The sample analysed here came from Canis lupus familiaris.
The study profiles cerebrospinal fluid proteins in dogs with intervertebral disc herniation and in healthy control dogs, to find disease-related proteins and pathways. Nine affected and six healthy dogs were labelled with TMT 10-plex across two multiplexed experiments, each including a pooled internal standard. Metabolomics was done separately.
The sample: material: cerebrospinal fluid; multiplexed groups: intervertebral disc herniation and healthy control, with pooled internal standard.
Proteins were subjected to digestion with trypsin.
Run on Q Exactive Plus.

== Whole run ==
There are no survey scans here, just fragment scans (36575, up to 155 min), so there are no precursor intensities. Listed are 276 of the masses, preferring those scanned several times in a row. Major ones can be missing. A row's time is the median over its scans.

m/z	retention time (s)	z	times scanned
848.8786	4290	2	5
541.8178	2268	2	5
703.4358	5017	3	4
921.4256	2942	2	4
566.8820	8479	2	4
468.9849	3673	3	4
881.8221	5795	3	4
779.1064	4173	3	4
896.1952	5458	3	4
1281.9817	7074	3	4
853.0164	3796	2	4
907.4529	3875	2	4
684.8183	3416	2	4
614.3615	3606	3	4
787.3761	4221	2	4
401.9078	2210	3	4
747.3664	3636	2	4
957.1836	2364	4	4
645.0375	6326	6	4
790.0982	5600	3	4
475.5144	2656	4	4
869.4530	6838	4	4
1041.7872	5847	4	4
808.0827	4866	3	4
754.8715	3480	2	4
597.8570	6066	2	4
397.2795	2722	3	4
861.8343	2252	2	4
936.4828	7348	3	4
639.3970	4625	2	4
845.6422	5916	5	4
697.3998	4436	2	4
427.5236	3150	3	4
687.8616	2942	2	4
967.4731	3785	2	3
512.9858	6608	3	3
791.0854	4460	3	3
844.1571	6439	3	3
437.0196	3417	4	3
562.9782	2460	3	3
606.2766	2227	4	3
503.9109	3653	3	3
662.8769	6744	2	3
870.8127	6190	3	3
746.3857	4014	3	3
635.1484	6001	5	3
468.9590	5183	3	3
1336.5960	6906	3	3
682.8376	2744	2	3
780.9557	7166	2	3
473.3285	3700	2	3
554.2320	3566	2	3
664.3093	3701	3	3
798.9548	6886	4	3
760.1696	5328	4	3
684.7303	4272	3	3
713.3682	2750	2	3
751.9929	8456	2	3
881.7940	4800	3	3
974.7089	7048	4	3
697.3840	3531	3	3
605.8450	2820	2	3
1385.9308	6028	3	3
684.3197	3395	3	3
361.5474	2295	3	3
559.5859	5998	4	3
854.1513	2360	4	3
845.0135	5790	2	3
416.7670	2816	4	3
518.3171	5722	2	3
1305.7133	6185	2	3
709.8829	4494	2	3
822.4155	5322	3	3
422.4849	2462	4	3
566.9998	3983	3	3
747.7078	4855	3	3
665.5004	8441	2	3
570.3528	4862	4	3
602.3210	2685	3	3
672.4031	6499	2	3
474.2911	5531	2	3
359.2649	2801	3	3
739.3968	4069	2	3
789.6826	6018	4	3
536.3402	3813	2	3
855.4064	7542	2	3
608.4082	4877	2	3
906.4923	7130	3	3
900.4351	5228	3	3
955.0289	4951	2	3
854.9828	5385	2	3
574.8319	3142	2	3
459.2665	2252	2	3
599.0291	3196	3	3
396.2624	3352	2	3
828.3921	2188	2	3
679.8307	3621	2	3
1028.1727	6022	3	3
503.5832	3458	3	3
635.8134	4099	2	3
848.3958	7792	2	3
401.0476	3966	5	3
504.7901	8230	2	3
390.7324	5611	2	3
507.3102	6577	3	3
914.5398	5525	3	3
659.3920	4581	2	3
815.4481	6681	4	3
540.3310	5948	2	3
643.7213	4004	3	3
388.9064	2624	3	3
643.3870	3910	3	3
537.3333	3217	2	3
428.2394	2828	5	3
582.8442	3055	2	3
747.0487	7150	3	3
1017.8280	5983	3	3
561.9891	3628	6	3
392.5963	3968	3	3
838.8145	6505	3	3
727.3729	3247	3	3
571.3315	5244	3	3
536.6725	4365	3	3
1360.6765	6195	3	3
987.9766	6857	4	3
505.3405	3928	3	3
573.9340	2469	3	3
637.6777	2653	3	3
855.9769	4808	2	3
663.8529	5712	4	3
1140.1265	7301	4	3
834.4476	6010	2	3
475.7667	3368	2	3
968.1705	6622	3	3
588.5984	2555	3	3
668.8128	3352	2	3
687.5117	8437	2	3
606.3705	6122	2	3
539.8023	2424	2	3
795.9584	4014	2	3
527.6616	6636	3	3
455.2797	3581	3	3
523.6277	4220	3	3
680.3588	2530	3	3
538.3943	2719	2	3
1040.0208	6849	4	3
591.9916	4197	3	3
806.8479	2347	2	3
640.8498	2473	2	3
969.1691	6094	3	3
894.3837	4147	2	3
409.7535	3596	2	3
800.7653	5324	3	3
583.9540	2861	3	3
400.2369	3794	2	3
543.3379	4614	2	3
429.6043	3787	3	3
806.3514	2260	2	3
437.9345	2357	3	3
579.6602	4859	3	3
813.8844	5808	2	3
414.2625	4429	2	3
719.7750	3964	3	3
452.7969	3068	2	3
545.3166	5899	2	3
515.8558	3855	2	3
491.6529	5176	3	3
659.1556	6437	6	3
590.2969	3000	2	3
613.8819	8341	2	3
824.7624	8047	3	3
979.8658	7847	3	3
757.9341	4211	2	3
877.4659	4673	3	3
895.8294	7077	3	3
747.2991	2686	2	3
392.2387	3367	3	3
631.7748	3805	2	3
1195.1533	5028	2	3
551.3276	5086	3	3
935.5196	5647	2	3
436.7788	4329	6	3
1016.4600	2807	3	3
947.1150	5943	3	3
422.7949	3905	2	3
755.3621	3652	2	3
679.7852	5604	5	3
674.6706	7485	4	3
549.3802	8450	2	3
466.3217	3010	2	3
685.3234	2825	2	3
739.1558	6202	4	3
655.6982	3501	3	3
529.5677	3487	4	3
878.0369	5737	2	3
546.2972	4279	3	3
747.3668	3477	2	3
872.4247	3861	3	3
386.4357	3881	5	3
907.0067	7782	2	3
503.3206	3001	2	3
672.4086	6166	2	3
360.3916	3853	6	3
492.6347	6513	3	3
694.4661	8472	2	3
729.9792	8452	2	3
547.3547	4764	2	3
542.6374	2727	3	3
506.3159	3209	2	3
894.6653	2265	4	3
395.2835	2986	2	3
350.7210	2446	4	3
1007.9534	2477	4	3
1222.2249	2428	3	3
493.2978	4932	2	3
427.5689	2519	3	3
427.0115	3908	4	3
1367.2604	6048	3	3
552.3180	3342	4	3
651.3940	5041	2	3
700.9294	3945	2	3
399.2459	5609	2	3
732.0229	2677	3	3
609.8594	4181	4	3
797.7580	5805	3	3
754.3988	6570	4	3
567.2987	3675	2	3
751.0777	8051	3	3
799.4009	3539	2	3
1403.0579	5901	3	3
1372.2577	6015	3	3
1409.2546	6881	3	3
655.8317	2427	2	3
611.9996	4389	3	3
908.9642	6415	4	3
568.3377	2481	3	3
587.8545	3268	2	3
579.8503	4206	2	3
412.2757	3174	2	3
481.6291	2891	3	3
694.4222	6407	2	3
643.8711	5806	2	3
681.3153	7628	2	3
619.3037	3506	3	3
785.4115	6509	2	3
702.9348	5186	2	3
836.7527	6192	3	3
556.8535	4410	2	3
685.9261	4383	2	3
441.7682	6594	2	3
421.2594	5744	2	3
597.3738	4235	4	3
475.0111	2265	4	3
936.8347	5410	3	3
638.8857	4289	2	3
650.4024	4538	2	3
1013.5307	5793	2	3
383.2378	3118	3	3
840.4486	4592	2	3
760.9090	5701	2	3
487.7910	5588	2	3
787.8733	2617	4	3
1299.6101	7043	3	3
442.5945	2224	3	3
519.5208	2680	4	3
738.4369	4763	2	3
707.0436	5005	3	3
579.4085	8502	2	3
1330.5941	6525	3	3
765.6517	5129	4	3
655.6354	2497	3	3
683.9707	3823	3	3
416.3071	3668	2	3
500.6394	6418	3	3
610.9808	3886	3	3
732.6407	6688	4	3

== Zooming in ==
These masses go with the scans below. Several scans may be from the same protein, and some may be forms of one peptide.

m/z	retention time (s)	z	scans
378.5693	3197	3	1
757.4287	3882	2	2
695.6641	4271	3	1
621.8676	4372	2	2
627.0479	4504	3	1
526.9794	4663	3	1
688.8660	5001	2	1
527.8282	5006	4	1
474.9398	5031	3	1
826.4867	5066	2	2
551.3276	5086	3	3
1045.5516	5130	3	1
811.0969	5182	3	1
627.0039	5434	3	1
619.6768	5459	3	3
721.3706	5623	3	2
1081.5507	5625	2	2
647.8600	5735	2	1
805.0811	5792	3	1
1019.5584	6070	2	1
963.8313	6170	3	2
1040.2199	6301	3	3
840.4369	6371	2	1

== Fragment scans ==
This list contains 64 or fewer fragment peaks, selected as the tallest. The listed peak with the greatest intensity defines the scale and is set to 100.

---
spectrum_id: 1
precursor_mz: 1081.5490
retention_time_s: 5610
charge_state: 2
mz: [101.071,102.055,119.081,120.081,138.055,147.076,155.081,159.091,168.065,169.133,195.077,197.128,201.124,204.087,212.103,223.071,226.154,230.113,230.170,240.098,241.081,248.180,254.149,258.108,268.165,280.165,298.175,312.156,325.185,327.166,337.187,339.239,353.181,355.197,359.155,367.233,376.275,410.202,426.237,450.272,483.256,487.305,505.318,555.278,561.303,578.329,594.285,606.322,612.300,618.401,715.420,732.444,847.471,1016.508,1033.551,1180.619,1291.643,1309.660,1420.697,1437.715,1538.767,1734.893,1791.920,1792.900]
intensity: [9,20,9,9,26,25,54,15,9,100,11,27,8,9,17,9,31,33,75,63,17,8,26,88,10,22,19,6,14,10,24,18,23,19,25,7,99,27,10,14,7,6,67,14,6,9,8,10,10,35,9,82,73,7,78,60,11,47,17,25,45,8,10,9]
Fragment matches: 376.28 y1 +K(+229.16); 505.32 y2 +E; 618.40 y3 +L; 732.44 y4 +N; 847.47 y5 +D; 1033.55 y6 +W; 1180.62 y7 +F; 1309.66 y8 +E; 1437.72 y9 +Q; 1538.77 y10 +T; 1734.89 y12 +PV; 1791.92 y13 +G; 258.11 b2 +EQ; 487.31 y2-H2O; 715.42 y4-NH3; 1291.64 y8-H2O; 1420.70 y9-NH3; 240.10 b2-H2O; 241.08 b2-NH3; 353.18 b3-H2O; 410.20 b4-H2O; 606.32 b6-H2O; 102.06 a1; 230.11 a2; 155.08 int GP; 169.13 int PV-CO; 197.13 int PV; 201.12 int VT; 254.15 int GPV; 268.17 int IGP; 280.17 int PVT-H2O; 298.18 int PVT; 355.20 int GPVT; 359.16 int TQE; 367.23 int IGPV; 426.24 int PVTQ; 555.28 int PVTQE; 101.07 imm Q; 120.08 imm F; 159.09 imm W; 230.17 cleaved tag
Call: EQIGPVTQEFWDNLEK(+229.16)
Probability correct: 0.80
Next best: EQLGPVTQEFWDNLEK(+229.16), probability 0.20
Mass alone cannot separate the I and L versions.
Source protein: Apolipoprotein A-I (APOA1, P02648)

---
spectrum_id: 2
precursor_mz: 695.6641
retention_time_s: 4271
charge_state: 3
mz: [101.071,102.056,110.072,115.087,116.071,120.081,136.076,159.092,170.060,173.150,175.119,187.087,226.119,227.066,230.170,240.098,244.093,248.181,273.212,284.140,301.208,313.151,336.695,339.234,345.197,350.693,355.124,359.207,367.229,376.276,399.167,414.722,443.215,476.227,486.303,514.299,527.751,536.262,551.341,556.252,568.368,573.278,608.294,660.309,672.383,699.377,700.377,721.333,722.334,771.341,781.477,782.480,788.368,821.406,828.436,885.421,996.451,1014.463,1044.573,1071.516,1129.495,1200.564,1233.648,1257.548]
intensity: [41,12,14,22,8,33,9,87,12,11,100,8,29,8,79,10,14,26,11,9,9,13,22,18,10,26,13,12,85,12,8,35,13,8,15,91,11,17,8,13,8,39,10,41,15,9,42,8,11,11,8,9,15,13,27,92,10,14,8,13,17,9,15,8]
Fragment matches: 175.12 y1 +R; 476.23 y3 +WD; 573.28 y4 +P; 660.31 y5 +S; 788.37 y6 +Q; 885.42 y7 +P; 443.22 y7^2; 1014.46 y8 +E; 1129.50 y9 +D; 1257.55 y10 +Q; 367.23 b1 +(+229.16)-H; 514.30 b2 +F; 700.38 b3 +W; 350.69 b3^2; 828.44 b4 +Q; 414.72 b4^2; 1071.52 b6 +QD; 536.26 b6^2; 1200.56 b7 +E; 556.25 y4-NH3; 771.34 y6-NH3; 996.45 y8-H2O; 527.75 b6-NH3^2; 339.23 a1; 486.30 a2; 672.38 a3; 226.12 int PQ; 244.09 int QD; 284.14 int PW; 313.15 int PQS; 399.17 int PWD; 101.07 imm Q; 102.06 imm E; 110.07 imm H; 120.08 imm F; 159.09 imm W; 230.17 cleaved tag
Call: (+229.16)-HFWQQDEPQSPWDR
Probability correct: 0.99
Next best: -
Source protein: Apolipoprotein A-I (APOA1, P02648)

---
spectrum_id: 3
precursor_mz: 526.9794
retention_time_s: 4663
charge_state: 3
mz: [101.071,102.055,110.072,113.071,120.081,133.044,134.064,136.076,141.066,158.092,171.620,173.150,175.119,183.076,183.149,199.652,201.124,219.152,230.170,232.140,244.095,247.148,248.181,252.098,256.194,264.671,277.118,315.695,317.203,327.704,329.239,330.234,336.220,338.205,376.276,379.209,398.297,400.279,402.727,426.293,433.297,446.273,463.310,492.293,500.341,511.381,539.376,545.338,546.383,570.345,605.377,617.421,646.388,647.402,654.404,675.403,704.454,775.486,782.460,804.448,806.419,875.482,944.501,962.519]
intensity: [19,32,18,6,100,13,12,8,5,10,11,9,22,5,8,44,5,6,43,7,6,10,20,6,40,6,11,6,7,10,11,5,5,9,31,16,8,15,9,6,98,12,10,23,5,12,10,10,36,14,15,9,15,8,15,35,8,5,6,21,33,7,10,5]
Fragment matches: 376.28 y1 +K(+229.16); 433.30 y2 +G; 546.38 y3 +L; 617.42 y4 +A; 704.45 y5 +S; 775.49 y6 +A; 329.24 b1 +(+229.16)-V; 400.28 b2 +A; 675.40 b4 +QF; 804.45 b5 +E; 875.48 b6 +A; 962.52 b7 +S; 944.50 b7-H2O; 500.34 a3; 101.07 imm Q; 102.06 imm E; 120.08 imm F; 230.17 cleaved tag
Call: (+229.16)-VAQFEASALGK(+229.16)
Probability correct: 0.99
Next best: -
Source protein: Apolipoprotein A-I (APOA1, P02648)

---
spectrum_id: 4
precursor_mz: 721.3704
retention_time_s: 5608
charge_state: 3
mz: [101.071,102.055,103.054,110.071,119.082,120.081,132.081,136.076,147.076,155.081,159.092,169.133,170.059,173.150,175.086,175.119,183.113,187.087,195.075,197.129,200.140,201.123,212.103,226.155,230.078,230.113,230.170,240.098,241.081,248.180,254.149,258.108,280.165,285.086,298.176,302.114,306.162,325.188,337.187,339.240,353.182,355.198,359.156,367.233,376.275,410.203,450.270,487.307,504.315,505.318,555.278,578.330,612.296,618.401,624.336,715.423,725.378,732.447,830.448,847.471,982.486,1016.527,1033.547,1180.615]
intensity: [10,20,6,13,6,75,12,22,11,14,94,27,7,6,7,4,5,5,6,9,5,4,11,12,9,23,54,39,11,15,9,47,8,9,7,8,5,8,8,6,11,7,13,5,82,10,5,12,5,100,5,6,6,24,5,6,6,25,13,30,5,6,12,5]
Fragment matches: 376.28 y1 +K(+229.16); 505.32 y2 +E; 618.40 y3 +L; 732.45 y4 +N; 847.47 y5 +D; 1033.55 y6 +W; 1180.62 y7 +F; 258.11 b2 +EQ; 624.34 b6; 725.38 b7 +T; 982.49 b9 +QE; 487.31 y2-H2O; 715.42 y4-NH3; 830.45 y5-NH3; 1016.53 y6-NH3; 240.10 b2-H2O; 241.08 b2-NH3; 353.18 b3-H2O; 410.20 b4-H2O; 102.06 a1; 230.11 a2; 155.08 int GP; 169.13 int PV-CO; 183.11 int VT-H2O; 197.13 int PV; 201.12 int VT; 230.08 int DN; 254.15 int GPV; 280.17 int PVT-H2O; 298.18 int PVT; 302.11 int WD; 355.20 int GPVT; 359.16 int TQE; 367.23 int IGPV; 555.28 int PVTQE; 101.07 imm Q; 120.08 imm F; 159.09 imm W; 230.17 cleaved tag
Call: EQIGPVTQEFWDNLEK(+229.16)
Probability correct: 0.80
Next best: EQLGPVTQEFWDNLEK(+229.16), probability 0.20
Mass alone cannot separate the I and L versions.
Source protein: Apolipoprotein A-I (APOA1, P02648)

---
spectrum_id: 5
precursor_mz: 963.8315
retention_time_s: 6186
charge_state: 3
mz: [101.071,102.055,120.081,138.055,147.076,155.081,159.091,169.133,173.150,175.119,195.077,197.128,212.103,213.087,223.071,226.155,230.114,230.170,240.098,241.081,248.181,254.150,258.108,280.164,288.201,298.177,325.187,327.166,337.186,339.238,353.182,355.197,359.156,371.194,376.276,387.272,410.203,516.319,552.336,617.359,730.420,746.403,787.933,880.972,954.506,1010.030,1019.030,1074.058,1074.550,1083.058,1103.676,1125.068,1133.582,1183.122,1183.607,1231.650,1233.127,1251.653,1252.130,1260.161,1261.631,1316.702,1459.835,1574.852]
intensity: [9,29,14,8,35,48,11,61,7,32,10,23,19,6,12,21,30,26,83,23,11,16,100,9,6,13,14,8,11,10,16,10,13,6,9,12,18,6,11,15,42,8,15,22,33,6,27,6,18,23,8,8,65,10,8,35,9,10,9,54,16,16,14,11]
Fragment matches: 175.12 y1 +R; 288.20 y2 +L; 387.27 y3 +V; 516.32 y4 +E; 617.36 y5 +T; 746.40 y6 +E; 552.34 y7^2 +K(+229.16); 1459.84 y10 +NLE; 730.42 y10^2; 1574.85 y11 +D; 787.93 y11^2; 880.97 y12^2 +W; 954.51 y13^2 +F; 1019.03 y14^2 +E; 1083.06 y15^2 +Q; 1133.58 y16^2 +T; 1183.12 y17^2 +V; 1231.65 y18^2 +P; 1260.16 y19^2 +G; 1316.70 y20^2 +I; 258.11 b2 +EQ; 371.19 b3 +I; 1010.03 y14-H2O^2; 1074.06 y15-H2O^2; 1074.55 y15-NH3^2; 1125.07 y16-NH3^2; 1251.65 y19-NH3^2; 240.10 b2-H2O; 241.08 b2-NH3; 353.18 b3-H2O; 410.20 b4-H2O; 102.06 a1; 230.11 a2; 155.08 int GP; 169.13 int PV-CO; 197.13 int PV; 254.15 int GPV; 280.16 int PVT-H2O; 298.18 int PVT; 355.20 int GPVT; 359.16 int TQE; 101.07 imm Q; 120.08 imm F; 159.09 imm W; 230.17 cleaved tag
Call: EQIGPVTQEFWDNLEK(+229.16)ETEVLR
Probability correct: 0.99
Next best: -
Source protein: Apolipoprotein A-I (APOA1, P02648)

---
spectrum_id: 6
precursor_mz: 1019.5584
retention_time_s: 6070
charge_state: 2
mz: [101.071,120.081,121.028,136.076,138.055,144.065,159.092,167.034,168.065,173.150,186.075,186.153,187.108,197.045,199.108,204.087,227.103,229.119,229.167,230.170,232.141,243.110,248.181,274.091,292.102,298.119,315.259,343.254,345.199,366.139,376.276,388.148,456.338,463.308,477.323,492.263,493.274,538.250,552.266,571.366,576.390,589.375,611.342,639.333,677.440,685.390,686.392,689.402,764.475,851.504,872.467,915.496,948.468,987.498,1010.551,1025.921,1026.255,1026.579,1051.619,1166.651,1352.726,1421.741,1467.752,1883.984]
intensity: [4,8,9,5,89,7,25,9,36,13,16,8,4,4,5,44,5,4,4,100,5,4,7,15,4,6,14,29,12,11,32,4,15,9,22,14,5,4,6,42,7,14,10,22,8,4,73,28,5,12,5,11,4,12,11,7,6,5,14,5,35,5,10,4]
Fragment matches: 376.28 y1 +K(+229.16); 477.32 y2 +T; 576.39 y3 +V; 677.44 y4 +T; 764.48 y5 +S; 851.50 y6 +S; 1051.62 y8 +SL; 1166.65 y9 +D; 1352.73 y10 +W; 1467.75 y11 +N(+0.98); 343.25 b1 +(+229.16)-L; 456.34 b2 +L; 571.37 b3 +D; 686.39 b4 +N(+0.98); 872.47 b5 +W; 987.50 b6 +D; 315.26 a1; 1010.55 p-H2O^2; 159.09 imm W; 230.17 cleaved tag
Call: (+229.16)-LLDN(+0.98)WDSLSSTVTK(+229.16)
Probability correct: 0.99
Next best: -
Source protein: Apolipoprotein A-I (APOA1, P02648)

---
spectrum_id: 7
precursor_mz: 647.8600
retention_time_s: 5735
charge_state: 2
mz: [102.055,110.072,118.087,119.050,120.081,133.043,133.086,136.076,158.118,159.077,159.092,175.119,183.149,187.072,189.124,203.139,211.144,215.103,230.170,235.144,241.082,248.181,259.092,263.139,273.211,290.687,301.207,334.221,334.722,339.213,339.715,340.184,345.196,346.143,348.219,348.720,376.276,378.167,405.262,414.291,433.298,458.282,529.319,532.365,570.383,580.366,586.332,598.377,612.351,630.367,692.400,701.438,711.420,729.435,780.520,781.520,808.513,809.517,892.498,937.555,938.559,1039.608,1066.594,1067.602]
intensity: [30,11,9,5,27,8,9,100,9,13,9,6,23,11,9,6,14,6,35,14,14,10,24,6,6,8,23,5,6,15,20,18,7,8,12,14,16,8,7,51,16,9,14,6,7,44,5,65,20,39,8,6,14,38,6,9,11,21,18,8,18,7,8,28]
Fragment matches: 118.09 y1 +V; 189.12 y2 +A; 345.20 b1 +(+229.16)-D; 458.28 b2 +L; 529.32 b3 +A; 630.37 b4 +T; 729.44 b5 +V; 892.50 b6 +Y; 612.35 b4-H2O; 711.42 b5-H2O; 701.44 a5; 378.17 int YVD; 136.08 imm Y; 230.17 cleaved tag
Call: (+229.16)-DLATVYVDAV
Probability correct: 0.99
Next best: -
Source protein: Apolipoprotein A-I (APOA1, P02648)

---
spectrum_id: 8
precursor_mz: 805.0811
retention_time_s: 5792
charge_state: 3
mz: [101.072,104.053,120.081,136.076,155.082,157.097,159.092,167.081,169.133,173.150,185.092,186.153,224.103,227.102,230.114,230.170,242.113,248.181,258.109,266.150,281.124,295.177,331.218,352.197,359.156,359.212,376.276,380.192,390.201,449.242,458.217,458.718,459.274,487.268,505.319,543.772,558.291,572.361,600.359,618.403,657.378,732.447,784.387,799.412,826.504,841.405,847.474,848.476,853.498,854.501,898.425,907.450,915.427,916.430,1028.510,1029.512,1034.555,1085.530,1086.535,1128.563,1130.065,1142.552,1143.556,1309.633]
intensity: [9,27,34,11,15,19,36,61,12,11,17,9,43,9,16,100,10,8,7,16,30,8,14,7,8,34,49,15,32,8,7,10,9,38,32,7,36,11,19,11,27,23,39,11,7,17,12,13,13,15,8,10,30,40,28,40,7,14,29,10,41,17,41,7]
Fragment matches: 376.28 y1 +K(+229.16); 505.32 y2 +E; 618.40 y3 +L; 732.45 y4 +N; 847.47 y5 +D; 907.45 y13^2; 359.21 b1 +(+229.16)-E; 487.27 b2 +Q; 600.36 b3 +I; 657.38 b4 +G; 853.50 b6 +PV; 331.22 a1; 459.27 a2; 572.36 a3; 799.41 p-NH3^3; 101.07 imm Q; 120.08 imm F; 159.09 imm W; 230.17 cleaved tag
Call: (+229.16)-EQIGPVTQEFWDNLEK(+229.16) and a sodium ion in place of a proton (+21.982 Da), position not fixed by the fragments
Probability correct: 0.70
Next best: (+229.16)-EQLGPVTQEFWDNLEK(+229.16), carrying a sodium ion in place of a proton (+21.982 Da) at an undetermined site, probability 0.15
Mass alone cannot separate the I and L versions.
Source protein: Apolipoprotein A-I (APOA1, P02648)

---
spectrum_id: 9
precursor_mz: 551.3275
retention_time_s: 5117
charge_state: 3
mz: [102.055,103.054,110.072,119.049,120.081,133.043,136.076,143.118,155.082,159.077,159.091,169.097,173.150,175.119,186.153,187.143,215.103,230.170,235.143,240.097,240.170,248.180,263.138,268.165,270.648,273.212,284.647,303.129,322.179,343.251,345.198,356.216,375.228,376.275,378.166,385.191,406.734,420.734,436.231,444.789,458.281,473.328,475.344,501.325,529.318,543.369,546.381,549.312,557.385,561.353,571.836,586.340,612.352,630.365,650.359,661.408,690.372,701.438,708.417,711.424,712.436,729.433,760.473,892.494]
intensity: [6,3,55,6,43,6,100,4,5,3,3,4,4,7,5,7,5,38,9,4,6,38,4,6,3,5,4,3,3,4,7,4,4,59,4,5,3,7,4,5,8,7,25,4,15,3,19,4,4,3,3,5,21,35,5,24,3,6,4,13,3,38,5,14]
Compared with scan 7, the neutral mass is about 357.26 Da heavier. Shared peaks include scan 7's b1, b2, b3, b4, b5 and b6. Moved by the same mass: scan 7's y1 to 475.34 (y2 here), y2 to 546.38 (y3 here).
Fragment matches: 376.28 y1 +K(+229.16); 475.34 y2 +V; 546.38 y3 +A; 661.41 y4 +D; 760.47 y5 +V; 345.20 b1 +(+229.16)-D; 458.28 b2 +L; 529.32 b3 +A; 630.37 b4 +T; 729.43 b5 +V; 892.49 b6 +Y; 612.35 b4-H2O; 711.42 b5-H2O; 501.33 a3; 701.44 a5; 215.10 int VD; 235.14 int VY-CO; 263.14 int VY; 378.17 int YVD; 136.08 imm Y; 230.17 cleaved tag
Call: (+229.16)-DLATVYVDAVK(+229.16)
Probability correct: 0.99
Next best: -
Source protein: Apolipoprotein A-I (APOA1, P02648)

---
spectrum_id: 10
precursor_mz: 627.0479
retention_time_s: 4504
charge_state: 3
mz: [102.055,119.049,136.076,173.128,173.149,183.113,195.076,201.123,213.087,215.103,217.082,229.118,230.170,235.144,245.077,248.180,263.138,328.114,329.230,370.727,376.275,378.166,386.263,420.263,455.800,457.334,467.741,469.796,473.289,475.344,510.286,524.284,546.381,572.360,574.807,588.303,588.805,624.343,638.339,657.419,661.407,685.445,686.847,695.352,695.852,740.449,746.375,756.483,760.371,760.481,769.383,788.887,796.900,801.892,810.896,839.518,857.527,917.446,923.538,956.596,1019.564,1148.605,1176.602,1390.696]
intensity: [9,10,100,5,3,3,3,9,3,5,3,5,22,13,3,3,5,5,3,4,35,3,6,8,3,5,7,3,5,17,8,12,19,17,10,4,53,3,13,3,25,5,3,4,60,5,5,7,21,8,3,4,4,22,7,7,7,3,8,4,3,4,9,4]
Compared with scan 9, the neutral mass is about 227.16 Da heavier. The peaks in common include scan 9's y1, y2, y3, y4 and y5. Moved by the same mass: scan 9's b1 to 572.36 (b3 here), b2 to 685.45 (b4 here), b3 to 756.48 (b5 here), b4 to 857.53 (b6 here), b5 to 956.60 (b7 here).
Fragment matches: 376.28 y1 +K(+229.16); 475.34 y2 +V; 546.38 y3 +A; 661.41 y4 +D; 760.48 y5 +V; 923.54 y6 +Y; 457.33 b2 +VK(+229.16); 572.36 b3 +D; 685.45 b4 +L; 756.48 b5 +A; 857.53 b6 +T; 956.60 b7 +V; 839.52 b6-H2O; 420.26 b6-H2O^2; 469.80 b7-H2O^2; 173.13 int TV-CO; 183.11 int TV-H2O; 201.12 int TV; 215.10 int VD; 229.12 int DL; 235.14 int VY-CO; 263.14 int VY; 378.17 int YVD; 473.29 int K(+229.16)D; 136.08 imm Y; 230.17 cleaved tag
Call: VK(+229.16)DLATVYVDAVK(+229.16)
Probability correct: 0.99
Next best: -
Source protein: Apolipoprotein A-I (APOA1, P02648)

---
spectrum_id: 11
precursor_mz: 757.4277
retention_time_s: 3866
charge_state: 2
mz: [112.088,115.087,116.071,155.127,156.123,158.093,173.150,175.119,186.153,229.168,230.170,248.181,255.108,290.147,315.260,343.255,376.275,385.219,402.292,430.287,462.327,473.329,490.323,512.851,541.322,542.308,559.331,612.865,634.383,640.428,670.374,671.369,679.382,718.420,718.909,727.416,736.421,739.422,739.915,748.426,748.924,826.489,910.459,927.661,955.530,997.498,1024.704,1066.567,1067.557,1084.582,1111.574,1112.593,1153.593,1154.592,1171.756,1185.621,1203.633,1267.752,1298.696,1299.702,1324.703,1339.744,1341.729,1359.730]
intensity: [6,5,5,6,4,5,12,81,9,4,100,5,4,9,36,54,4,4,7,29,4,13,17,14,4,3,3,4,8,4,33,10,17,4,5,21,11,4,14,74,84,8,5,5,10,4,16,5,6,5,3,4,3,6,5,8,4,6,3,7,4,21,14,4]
Fragment matches: 175.12 y1 +R; 290.15 y2 +D; 559.33 y4 +LR; 1084.58 y9; 343.26 b1 +(+229.16)-L; 430.29 b2 +S; 640.43 b4 +PL; 826.49 b6 +GE; 955.53 b7 +E; 612.87 b9^2 +LR; 1339.74 b10 +D; 670.37 b10^2; 158.09 y1-NH3; 541.32 y4-H2O; 542.31 y4-NH3; 1066.57 y9-H2O; 1067.56 y9-NH3; 1153.59 y10-H2O; 1154.59 y10-NH3; 315.26 a1; 402.29 a2; 748.43 p-H2O^2; 748.92 p-NH3^2; 385.22 int LRD; 112.09 imm R-NH3; 230.17 cleaved tag
Call: (+229.16)-LSPLGEELRDR
Probability correct: 0.99
Next best: -
Source protein: a variant or close relative of Apolipoprotein A-I (APOA1, P02648)

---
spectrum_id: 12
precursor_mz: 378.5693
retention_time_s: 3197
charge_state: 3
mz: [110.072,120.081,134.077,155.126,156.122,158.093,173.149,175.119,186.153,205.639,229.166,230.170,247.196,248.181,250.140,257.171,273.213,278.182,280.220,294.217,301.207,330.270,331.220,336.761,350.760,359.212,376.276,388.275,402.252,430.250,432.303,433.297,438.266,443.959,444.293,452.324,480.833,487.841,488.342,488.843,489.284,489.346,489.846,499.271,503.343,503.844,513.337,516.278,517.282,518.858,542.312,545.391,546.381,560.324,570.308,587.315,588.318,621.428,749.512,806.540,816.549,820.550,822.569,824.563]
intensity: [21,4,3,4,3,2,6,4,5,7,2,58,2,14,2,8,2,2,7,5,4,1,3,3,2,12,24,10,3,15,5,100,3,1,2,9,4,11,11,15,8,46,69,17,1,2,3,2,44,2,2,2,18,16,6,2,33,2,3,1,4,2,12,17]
Relative to scan 3, this peptide measures about 445.23 Da lighter. Recurring here: scan 3's y1, y2 and y3. Shifted by that mass: scan 3's b5 to 359.21 (b1 here), b6 to 430.25 (b2 here), b7 to 517.28 (b3 here).
Fragment matches: 376.28 y1 +K(+229.16); 433.30 y2 +G; 546.38 y3 +L; 359.21 b1 +(+229.16)-E; 430.25 b2 +A; 517.28 b3 +S; 588.32 b4 +A; 499.27 b3-H2O; 570.31 b4-H2O; 331.22 a1; 402.25 a2; 489.28 a3; 560.32 a4; 230.17 cleaved tag
Call: (+229.16)-EASALGK(+229.16)
Probability correct: 0.99
Next best: -
Source protein: Apolipoprotein A-I (APOA1, P02648)

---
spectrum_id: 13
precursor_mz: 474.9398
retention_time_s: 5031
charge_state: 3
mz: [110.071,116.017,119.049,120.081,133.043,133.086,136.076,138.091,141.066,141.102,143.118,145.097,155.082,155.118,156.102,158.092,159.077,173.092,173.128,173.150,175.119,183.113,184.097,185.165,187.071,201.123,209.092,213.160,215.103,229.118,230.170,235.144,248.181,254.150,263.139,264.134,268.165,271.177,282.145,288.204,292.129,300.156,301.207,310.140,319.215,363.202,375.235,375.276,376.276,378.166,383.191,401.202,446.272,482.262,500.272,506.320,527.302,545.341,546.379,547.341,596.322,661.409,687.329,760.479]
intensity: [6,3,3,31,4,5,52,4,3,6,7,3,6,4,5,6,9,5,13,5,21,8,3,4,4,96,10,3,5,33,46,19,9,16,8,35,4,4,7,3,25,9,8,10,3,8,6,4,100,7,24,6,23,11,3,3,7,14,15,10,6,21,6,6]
Against scan 9, this peptide measures about 229.16 Da lighter. The peaks in common include scan 9's y1, y3, y4 and y5. Moved by the same mass: that scan's b2 to 229.12, b3 to 300.16, b4 to 401.20, b5 to 500.27.
Fragment matches: 376.28 y1 +K(+229.16); 546.38 y3 +AV; 661.41 y4 +D; 760.48 y5 +V; 229.12 b2 +DL; 300.16 b3 +A; 401.20 b4 +T; 500.27 b5 +V; 282.15 b3-H2O; 383.19 b4-H2O; 482.26 b5-H2O; 201.12 a2; 145.10 int AT-CO; 155.08 int AT-H2O; 159.08 int DA-CO; 173.09 int AT; 187.07 int DA; 215.10 int VD; 235.14 int VY-CO; 263.14 int VY; 378.17 int YVD; 136.08 imm Y; 230.17 cleaved tag
Call: DLATVYVDAVK(+229.16)
Probability correct: 0.99
Next best: -
Source protein: Apolipoprotein A-I (APOA1, P02648)

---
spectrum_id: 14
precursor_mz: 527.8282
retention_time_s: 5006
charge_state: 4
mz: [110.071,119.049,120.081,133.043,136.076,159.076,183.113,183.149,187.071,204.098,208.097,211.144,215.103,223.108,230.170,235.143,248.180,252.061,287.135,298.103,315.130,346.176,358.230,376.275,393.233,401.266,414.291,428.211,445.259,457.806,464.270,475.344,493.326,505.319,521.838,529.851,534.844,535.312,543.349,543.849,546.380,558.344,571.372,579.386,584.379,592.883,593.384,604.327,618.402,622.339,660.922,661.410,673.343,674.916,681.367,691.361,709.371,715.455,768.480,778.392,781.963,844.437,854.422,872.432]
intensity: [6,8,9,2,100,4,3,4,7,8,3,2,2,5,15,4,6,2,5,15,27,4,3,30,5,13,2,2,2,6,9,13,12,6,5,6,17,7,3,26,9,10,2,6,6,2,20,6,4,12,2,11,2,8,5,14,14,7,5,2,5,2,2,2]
Compared with scan 10, this peptide measures about 229.16 Da heavier. Shared peaks include that scan's y1, y2, y3 and y4.
Fragment matches: 376.28 y1 +K(+229.16); 475.34 y2 +V; 546.38 y3 +A; 661.41 y4 +D; 401.27 b3^2 +(+229.16)-VK(+229.16)D; 457.81 b4^2 +L; 493.33 b5^2 +A; 543.85 b6^2 +T; 593.38 b7^2 +V; 674.92 b8^2 +Y; 781.96 b10^2 +VD; 534.84 b6-H2O^2; 584.38 b7-H2O^2; 159.08 int DA-CO; 187.07 int DA; 215.10 int VD; 136.08 imm Y; 230.17 cleaved tag
Call: (+229.16)-VK(+229.16)DLATVYVDAVK(+229.16)
Probability correct: 0.99
Next best: -
Source protein: Apolipoprotein A-I (APOA1, P02648)

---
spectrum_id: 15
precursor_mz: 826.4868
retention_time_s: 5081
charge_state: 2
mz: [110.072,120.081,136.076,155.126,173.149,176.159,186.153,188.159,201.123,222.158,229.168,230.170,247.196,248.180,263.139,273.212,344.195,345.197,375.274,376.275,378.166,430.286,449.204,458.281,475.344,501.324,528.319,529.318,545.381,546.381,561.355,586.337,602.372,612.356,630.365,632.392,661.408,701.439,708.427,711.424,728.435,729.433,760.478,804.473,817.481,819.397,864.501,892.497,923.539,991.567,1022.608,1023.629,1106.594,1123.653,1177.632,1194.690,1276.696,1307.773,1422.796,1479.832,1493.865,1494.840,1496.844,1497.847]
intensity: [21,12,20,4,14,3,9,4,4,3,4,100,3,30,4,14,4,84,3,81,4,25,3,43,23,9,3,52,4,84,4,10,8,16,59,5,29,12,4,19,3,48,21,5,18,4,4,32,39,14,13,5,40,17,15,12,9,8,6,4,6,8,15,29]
The same neutral mass as scan 9, at another charge. Recurring here: scan 9's b4, b5, b6, y1, y2, y3, y4 and y5.
Fragment matches: 376.28 y1 +K(+229.16); 475.34 y2 +V; 546.38 y3 +A; 661.41 y4 +D; 760.48 y5 +V; 923.54 y6 +Y; 1022.61 y7 +V; 1123.65 y8 +T; 1194.69 y9 +A; 1307.77 y10 +L; 345.20 b1 +(+229.16)-D; 458.28 b2 +L; 529.32 b3 +A; 630.37 b4 +T; 729.43 b5 +V; 892.50 b6 +Y; 991.57 b7 +V; 1106.59 b8 +D; 1177.63 b9 +A; 1276.70 b10 +V; 612.36 b4-H2O; 711.42 b5-H2O; 430.29 a2; 501.32 a3; 602.37 a4; 701.44 a5; 864.50 a6; 817.48 p-H2O^2; 201.12 int TV; 263.14 int VY; 378.17 int YVD; 449.20 int YVDA; 136.08 imm Y; 230.17 cleaved tag
Call: (+229.16)-DLATVYVDAVK(+229.16)
Probability correct: 0.99
Next best: -
Source protein: Apolipoprotein A-I (APOA1, P02648)

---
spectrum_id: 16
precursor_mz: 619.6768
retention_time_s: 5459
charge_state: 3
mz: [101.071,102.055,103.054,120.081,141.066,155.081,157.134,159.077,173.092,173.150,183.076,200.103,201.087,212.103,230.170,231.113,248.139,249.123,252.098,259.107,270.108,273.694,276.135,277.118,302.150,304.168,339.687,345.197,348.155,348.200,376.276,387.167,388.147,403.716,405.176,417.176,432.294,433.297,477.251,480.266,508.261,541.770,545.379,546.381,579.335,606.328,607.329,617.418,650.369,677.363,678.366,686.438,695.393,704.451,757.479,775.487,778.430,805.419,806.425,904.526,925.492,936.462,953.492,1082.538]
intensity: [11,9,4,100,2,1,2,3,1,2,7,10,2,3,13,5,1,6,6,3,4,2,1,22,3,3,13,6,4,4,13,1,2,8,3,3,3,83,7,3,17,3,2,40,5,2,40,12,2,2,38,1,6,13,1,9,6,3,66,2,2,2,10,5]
Relative to scan 3, this peptide measures about 278.09 Da heavier. Shared peaks include scan 3's y1, y2, y3, y4, y5 and y6. Shifted by that mass: that scan's b1 to 607.33 (b3 here), b2 to 678.37 (b4 here), b4 to 953.49 (b6 here), b5 to 1082.54 (b7 here).
Fragment matches: 376.28 y1 +K(+229.16); 433.30 y2 +G; 546.38 y3 +L; 273.69 y3^2; 617.42 y4 +A; 704.45 y5 +S; 775.49 y6 +A; 904.53 y7 +E; 345.20 b1 +(+229.16)-D; 508.26 b2 +Y; 607.33 b3 +V; 678.37 b4 +A; 806.43 b5 +Q; 953.49 b6 +F; 1082.54 b7 +E; 686.44 y5-H2O; 757.48 y6-H2O; 936.46 b6-NH3; 480.27 a2; 579.34 a3; 650.37 a4; 778.43 a5; 925.49 a6; 141.07 int AS-H2O; 159.08 int AS; 173.09 int EA-CO; 183.08 int EA-H2O; 200.10 int AQ; 201.09 int EA; 248.14 int QF-CO; 249.12 int FE-CO; 259.11 int FE-H2O; 276.14 int QF; 277.12 int FE; 348.16 int FEA; 387.17 int QFE-H2O; 405.18 int QFE; 101.07 imm Q; 102.06 imm E; 120.08 imm F; 230.17 cleaved tag
Call: (+229.16)-DYVAQFEASALGK(+229.16)
Probability correct: 0.99
Next best: -
Source protein: Apolipoprotein A-I (APOA1, P02648)

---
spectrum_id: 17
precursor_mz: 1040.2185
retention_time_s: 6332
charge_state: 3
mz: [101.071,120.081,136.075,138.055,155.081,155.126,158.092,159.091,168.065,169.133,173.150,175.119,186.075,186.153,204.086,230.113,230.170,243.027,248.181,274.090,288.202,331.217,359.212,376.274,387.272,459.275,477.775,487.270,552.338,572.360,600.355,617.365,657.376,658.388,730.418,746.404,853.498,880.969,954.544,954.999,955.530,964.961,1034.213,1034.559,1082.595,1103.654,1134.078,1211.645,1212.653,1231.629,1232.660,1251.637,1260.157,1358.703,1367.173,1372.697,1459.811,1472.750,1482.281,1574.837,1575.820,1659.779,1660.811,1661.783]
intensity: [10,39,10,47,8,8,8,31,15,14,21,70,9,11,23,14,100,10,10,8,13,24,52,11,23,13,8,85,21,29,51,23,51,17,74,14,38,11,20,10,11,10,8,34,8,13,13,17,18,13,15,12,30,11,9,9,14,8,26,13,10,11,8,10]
Against scan 5, the neutral mass is about 229.16 Da heavier. Shared peaks include scan 5's y6, y7^2, y10, y10^2, y11, y12^2, y18^2 and y19^2. Moved by the same mass: scan 5's b2 to 487.27, b3 to 600.36.
Fragment matches: 175.12 y1 +R; 288.20 y2 +L; 387.27 y3 +V; 617.37 y5 +TE; 746.40 y6 +E; 1103.65 y7 +K(+229.16); 552.34 y7^2; 1459.81 y10 +NLE; 730.42 y10^2; 1574.84 y11 +D; 880.97 y12^2 +W; 1231.63 y18^2; 1260.16 y19^2 +G; 359.21 b1 +(+229.16)-E; 487.27 b2 +Q; 600.36 b3 +I; 657.38 b4 +G; 853.50 b6 +PV; 954.54 b7 +T; 1082.60 b8 +Q; 1211.65 b9 +E; 1358.70 b10 +F; 1251.64 b17^2; 1472.75 b21^2; 158.09 y1-NH3; 331.22 a1; 459.28 a2; 572.36 a3; 1034.21 p-H2O^3; 1034.56 p-NH3^3; 155.08 int GP; 230.11 int TQ; 101.07 imm Q; 120.08 imm F; 159.09 imm W; 230.17 cleaved tag; 1212.65 b9 13C
Call: (+229.16)-EQIGPVTQEFWDNLEK(+229.16)ETEVLR
Probability correct: 0.99
Next best: -
Source protein: Apolipoprotein A-I (APOA1, P02648)

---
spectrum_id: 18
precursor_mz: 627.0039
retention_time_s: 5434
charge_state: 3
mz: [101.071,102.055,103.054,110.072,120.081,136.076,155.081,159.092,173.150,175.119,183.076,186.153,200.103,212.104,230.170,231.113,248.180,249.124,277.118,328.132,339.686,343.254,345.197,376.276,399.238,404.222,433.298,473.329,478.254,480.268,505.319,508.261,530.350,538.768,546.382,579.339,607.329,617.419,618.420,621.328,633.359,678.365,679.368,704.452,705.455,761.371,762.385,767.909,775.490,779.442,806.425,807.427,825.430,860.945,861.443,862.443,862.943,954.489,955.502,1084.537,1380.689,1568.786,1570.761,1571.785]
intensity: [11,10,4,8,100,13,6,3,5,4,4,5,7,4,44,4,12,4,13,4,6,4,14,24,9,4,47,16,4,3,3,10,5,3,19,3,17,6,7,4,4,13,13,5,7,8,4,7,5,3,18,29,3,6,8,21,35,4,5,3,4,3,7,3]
Relative to scan 16, this peptide measures about 21.98 Da heavier. The peaks in common include that scan's b4, b5, y1, y2, y3, y4, y5 and y6.
Fragment matches: 376.28 y1 +K(+229.16); 433.30 y2 +G; 546.38 y3 +L; 617.42 y4 +A; 704.45 y5 +S; 775.49 y6 +A; 767.91 y12^2; 345.20 b1 +(+229.16)-D; 508.26 b2 +Y; 607.33 b3 +V; 678.37 b4 +A; 806.43 b5 +Q; 480.27 a2; 579.34 a3; 621.33 p-NH3^3; 200.10 int AQ; 101.07 imm Q; 120.08 imm F; 136.08 imm Y; 230.17 cleaved tag
Call: (+229.16)-DYVAQFEASALGK(+229.16) with a sodium ion in place of a proton (+21.982 Da) (unlocalised)
Probability correct: 0.90
Next best: -
Source protein: Apolipoprotein A-I (APOA1, P02648)

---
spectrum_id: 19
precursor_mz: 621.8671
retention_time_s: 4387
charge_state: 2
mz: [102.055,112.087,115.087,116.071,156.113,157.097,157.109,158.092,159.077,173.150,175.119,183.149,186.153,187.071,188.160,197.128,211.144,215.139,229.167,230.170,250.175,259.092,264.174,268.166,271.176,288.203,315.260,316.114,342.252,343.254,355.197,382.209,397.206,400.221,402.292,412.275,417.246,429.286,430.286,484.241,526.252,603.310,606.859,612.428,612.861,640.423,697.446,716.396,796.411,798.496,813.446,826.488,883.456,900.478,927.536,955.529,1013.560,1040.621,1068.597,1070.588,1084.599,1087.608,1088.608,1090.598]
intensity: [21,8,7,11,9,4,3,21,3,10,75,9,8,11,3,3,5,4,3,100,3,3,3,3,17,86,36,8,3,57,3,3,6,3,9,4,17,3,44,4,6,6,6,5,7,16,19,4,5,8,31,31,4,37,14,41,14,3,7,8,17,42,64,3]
Relative to scan 11, the neutral mass is about 271.12 Da lighter. The peaks in common include that scan's b1, b2, b4, b6, b7 and y1. Moved by the same mass: that scan's y4 to 288.20 (y2 here), y9 to 813.45 (y7 here).
Fragment matches: 175.12 y1 +R; 288.20 y2 +L; 417.25 y3 +E; 603.31 y5 +GE; 716.40 y6 +L; 813.45 y7 +P; 900.48 y8 +S; 343.25 b1 +(+229.16)-L; 430.29 b2 +S; 640.42 b4 +PL; 697.45 b5 +G; 826.49 b6 +E; 955.53 b7 +E; 157.11 y1-H2O; 158.09 y1-NH3; 271.18 y2-NH3; 400.22 y3-NH3; 883.46 y8-NH3; 412.28 b2-H2O; 315.26 a1; 402.29 a2; 612.43 a4; 798.50 a6; 927.54 a7; 612.86 p-H2O^2; 159.08 int GE-CO; 183.15 int PL-CO; 187.07 int GE; 211.14 int PL; 259.09 int EE; 268.17 int PLG; 316.11 int GEE; 355.20 int SPLG; 397.21 int PLGE; 526.25 int PLGEE; 102.06 imm E; 112.09 imm R-NH3; 230.17 cleaved tag
Call: (+229.16)-LSPLGEELR
Probability correct: 0.99
Next best: -
Source protein: a variant or close relative of Apolipoprotein A-I (APOA1, P02648)

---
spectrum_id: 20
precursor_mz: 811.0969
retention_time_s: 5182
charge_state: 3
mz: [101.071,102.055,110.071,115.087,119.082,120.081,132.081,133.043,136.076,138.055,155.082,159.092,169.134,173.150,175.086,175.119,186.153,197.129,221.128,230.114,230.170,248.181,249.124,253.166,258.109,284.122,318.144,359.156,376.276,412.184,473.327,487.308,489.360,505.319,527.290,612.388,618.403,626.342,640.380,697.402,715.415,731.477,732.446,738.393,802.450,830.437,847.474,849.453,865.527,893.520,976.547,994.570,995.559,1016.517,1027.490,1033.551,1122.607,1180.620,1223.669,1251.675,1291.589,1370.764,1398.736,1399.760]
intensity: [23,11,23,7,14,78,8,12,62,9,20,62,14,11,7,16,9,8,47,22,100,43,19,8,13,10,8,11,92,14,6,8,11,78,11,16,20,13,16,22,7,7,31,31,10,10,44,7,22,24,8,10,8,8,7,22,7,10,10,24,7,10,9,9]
Fragment matches: 376.28 y1 +K(+229.16); 505.32 y2 +E; 253.17 y2^2; 618.40 y3 +L; 732.45 y4 +N; 847.47 y5 +D; 1033.55 y6 +W; 1180.62 y7 +F; 527.29 b4; 640.38 b5 +I; 697.40 b6 +G; 893.52 b8 +PV; 994.57 b9 +T; 1251.68 b11 +QE; 626.34 b11^2; 1398.74 b12 +F; 487.31 y2-H2O; 715.42 y4-NH3; 830.44 y5-NH3; 1016.52 y6-NH3; 976.55 b9-H2O; 612.39 a5; 865.53 a8; 1223.67 a11; 155.08 int GP; 169.13 int PV-CO; 197.13 int PV; 230.11 int TQ; 258.11 int EQ; 359.16 int TQE; 101.07 imm Q; 102.06 imm E; 120.08 imm F; 159.09 imm W; 230.17 cleaved tag
Call: LREQIGPVTQEFWDNLEK(+229.16)
Probability correct: 0.99
Next best: -
Source protein: Apolipoprotein A-I (APOA1, P02648)

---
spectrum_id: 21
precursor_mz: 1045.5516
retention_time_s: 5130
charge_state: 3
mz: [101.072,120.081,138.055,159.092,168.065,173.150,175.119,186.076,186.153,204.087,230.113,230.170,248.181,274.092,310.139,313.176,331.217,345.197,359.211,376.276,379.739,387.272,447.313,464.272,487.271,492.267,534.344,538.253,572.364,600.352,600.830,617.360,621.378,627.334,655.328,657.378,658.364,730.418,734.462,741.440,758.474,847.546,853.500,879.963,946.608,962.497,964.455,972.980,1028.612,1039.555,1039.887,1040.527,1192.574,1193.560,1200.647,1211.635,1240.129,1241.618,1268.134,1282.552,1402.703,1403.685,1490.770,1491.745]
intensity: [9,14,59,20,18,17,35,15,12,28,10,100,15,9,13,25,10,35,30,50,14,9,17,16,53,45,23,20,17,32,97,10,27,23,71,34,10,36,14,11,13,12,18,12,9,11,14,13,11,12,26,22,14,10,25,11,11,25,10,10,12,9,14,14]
Fragment matches: 175.12 y1 +R; 387.27 y3 +VL; 617.36 y5 +TE; 730.42 y10^2; 962.50 y13^2 +FW(+15.99)D; 1268.13 y19^2; 359.21 b1 +(+229.16)-E; 487.27 b2 +Q; 600.35 b3 +I; 657.38 b4 +G; 853.50 b6 +PV; 1211.64 b9 +TQE; 879.96 y12-H2O^2; 331.22 a1; 572.36 a3; 1039.56 p-H2O^3; 1039.89 p-NH3^3; 101.07 imm Q; 120.08 imm F; 159.09 imm W; 230.17 cleaved tag
Call: (+229.16)-EQIGPVTQEFW(+15.99)DNLEK(+229.16)ETEVLR
Probability correct: 0.35
Next best: -
Source protein: Apolipoprotein A-I (APOA1, P02648), if the peptide is right

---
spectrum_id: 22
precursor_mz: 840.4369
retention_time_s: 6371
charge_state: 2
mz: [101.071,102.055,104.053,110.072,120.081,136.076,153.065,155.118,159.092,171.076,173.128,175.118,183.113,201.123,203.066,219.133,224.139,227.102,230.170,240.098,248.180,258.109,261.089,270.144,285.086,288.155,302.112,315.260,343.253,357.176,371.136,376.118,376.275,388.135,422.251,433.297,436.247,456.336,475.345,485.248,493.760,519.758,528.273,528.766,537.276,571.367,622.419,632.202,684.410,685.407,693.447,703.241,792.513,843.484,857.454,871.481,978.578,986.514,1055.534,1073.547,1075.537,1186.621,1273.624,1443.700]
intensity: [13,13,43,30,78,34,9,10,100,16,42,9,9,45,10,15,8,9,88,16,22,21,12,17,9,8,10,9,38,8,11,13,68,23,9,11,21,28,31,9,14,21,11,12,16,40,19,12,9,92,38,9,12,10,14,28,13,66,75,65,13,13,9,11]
Against scan 6, the neutral mass is about 358.24 Da lighter. Shared peaks include scan 6's b1, b2 and b3.
Fragment matches: 219.13 y2 +VT; 343.25 b1 +(+229.16)-L; 456.34 b2 +L; 571.37 b3 +D; 685.41 b4 +N; 871.48 b5 +W; 986.51 b6 +D; 1073.55 b7 +S; 1186.62 b8 +L; 102.06 y1-H2O; 201.12 y2-H2O; 1055.53 b7-H2O; 315.26 a1; 843.48 a5; 270.14 int SLS-H2O; 288.16 int SLS; 159.09 imm W; 230.17 cleaved tag
Call: (+229.16)-LLDNWDSLSSTVT
Probability correct: 0.99
Next best: -
Source protein: Apolipoprotein A-I (APOA1, P02648)

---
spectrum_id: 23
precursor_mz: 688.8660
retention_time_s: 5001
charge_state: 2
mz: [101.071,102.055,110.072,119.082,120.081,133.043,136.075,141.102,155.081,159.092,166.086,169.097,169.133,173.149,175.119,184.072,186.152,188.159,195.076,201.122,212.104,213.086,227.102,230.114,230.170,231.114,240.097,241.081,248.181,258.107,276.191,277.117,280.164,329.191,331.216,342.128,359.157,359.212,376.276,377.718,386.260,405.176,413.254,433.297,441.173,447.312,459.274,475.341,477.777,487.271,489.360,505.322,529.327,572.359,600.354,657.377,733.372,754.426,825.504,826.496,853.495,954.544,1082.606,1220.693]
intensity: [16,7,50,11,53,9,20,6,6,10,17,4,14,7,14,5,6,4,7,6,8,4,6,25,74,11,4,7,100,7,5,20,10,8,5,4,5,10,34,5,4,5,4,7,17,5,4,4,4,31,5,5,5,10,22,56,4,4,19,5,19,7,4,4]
Against scan 17, this peptide measures about 1741.92 Da lighter. Recurring here: scan 17's b1, b2, b3, b4, b6, b7 and b8.
Fragment matches: 166.09 y1 +F; 359.21 b1 +(+229.16)-E; 487.27 b2 +Q; 600.35 b3 +I; 657.38 b4 +G; 754.43 b5 +P; 853.50 b6 +V; 954.54 b7 +T; 1082.61 b8 +Q; 277.12 y2-H2O; 405.18 y3-H2O; 331.22 a1; 459.27 a2; 572.36 a3; 825.50 a6; 359.16 int TQE; 101.07 imm Q; 102.06 imm E; 120.08 imm F; 230.17 cleaved tag
Call: (+229.16)-EQIGPVTQEF
Probability correct: 0.80
Next best: (+229.16)-EQLGPVTQEF, probability 0.20
Mass alone cannot separate the I and L versions.
Source protein: Apolipoprotein A-I (APOA1, P02648)

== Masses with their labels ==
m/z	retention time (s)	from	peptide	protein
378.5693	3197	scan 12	(+229.16)-EASALGK(+229.16)	APOA1
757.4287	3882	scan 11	(+229.16)-LSPLGEELRDR	a variant or close relative of APOA1
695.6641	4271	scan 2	(+229.16)-HFWQQDEPQSPWDR	APOA1
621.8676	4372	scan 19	(+229.16)-LSPLGEELR	a variant or close relative of APOA1
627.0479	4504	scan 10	VK(+229.16)DLATVYVDAVK(+229.16)	APOA1
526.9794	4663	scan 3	(+229.16)-VAQFEASALGK(+229.16)	APOA1
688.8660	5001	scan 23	(+229.16)-EQIGPVTQEF (I or L uncertain)	APOA1
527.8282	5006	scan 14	(+229.16)-VK(+229.16)DLATVYVDAVK(+229.16)	APOA1
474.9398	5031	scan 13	DLATVYVDAVK(+229.16)	APOA1
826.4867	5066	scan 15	(+229.16)-DLATVYVDAVK(+229.16)	APOA1
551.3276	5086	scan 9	(+229.16)-DLATVYVDAVK(+229.16)	APOA1
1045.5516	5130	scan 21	(+229.16)-EQIGPVTQEFW(+15.99)DNLEK(+229.16)ETEVLR (only a guess)	APOA1, if the peptide is right
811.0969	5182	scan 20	LREQIGPVTQEFWDNLEK(+229.16)	APOA1
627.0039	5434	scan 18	(+229.16)-DYVAQFEASALGK(+229.16) with a sodium ion in place of a proton (+21.982 Da); the site is not settled	APOA1
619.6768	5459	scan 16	(+229.16)-DYVAQFEASALGK(+229.16)	APOA1
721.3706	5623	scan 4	EQIGPVTQEFWDNLEK(+229.16) (I or L uncertain)	APOA1
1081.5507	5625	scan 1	EQIGPVTQEFWDNLEK(+229.16) (I or L uncertain)	APOA1
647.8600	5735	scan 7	(+229.16)-DLATVYVDAV	APOA1
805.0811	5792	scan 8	(+229.16)-EQIGPVTQEFWDNLEK(+229.16) and a sodium ion in place of a proton (+21.982 Da), position not fixed by the fragments (I or L uncertain)	APOA1
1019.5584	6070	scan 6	(+229.16)-LLDN(+0.98)WDSLSSTVTK(+229.16)	APOA1
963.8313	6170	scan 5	EQIGPVTQEFWDNLEK(+229.16)ETEVLR	APOA1
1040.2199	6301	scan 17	(+229.16)-EQIGPVTQEFWDNLEK(+229.16)ETEVLR	APOA1
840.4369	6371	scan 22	(+229.16)-LLDNWDSLSSTVT	APOA1

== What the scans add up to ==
- Scans 1, 2, 3, 4, 5, 6, 7, 8, 9, 10, 11, 12, 13, 14, 15, 16, 17, 18, 19, 20, 22 and 23: 15 peptides of Apolipoprotein A-I (APOA1, P02648) or of its close relatives. Scan 21 may belong here too.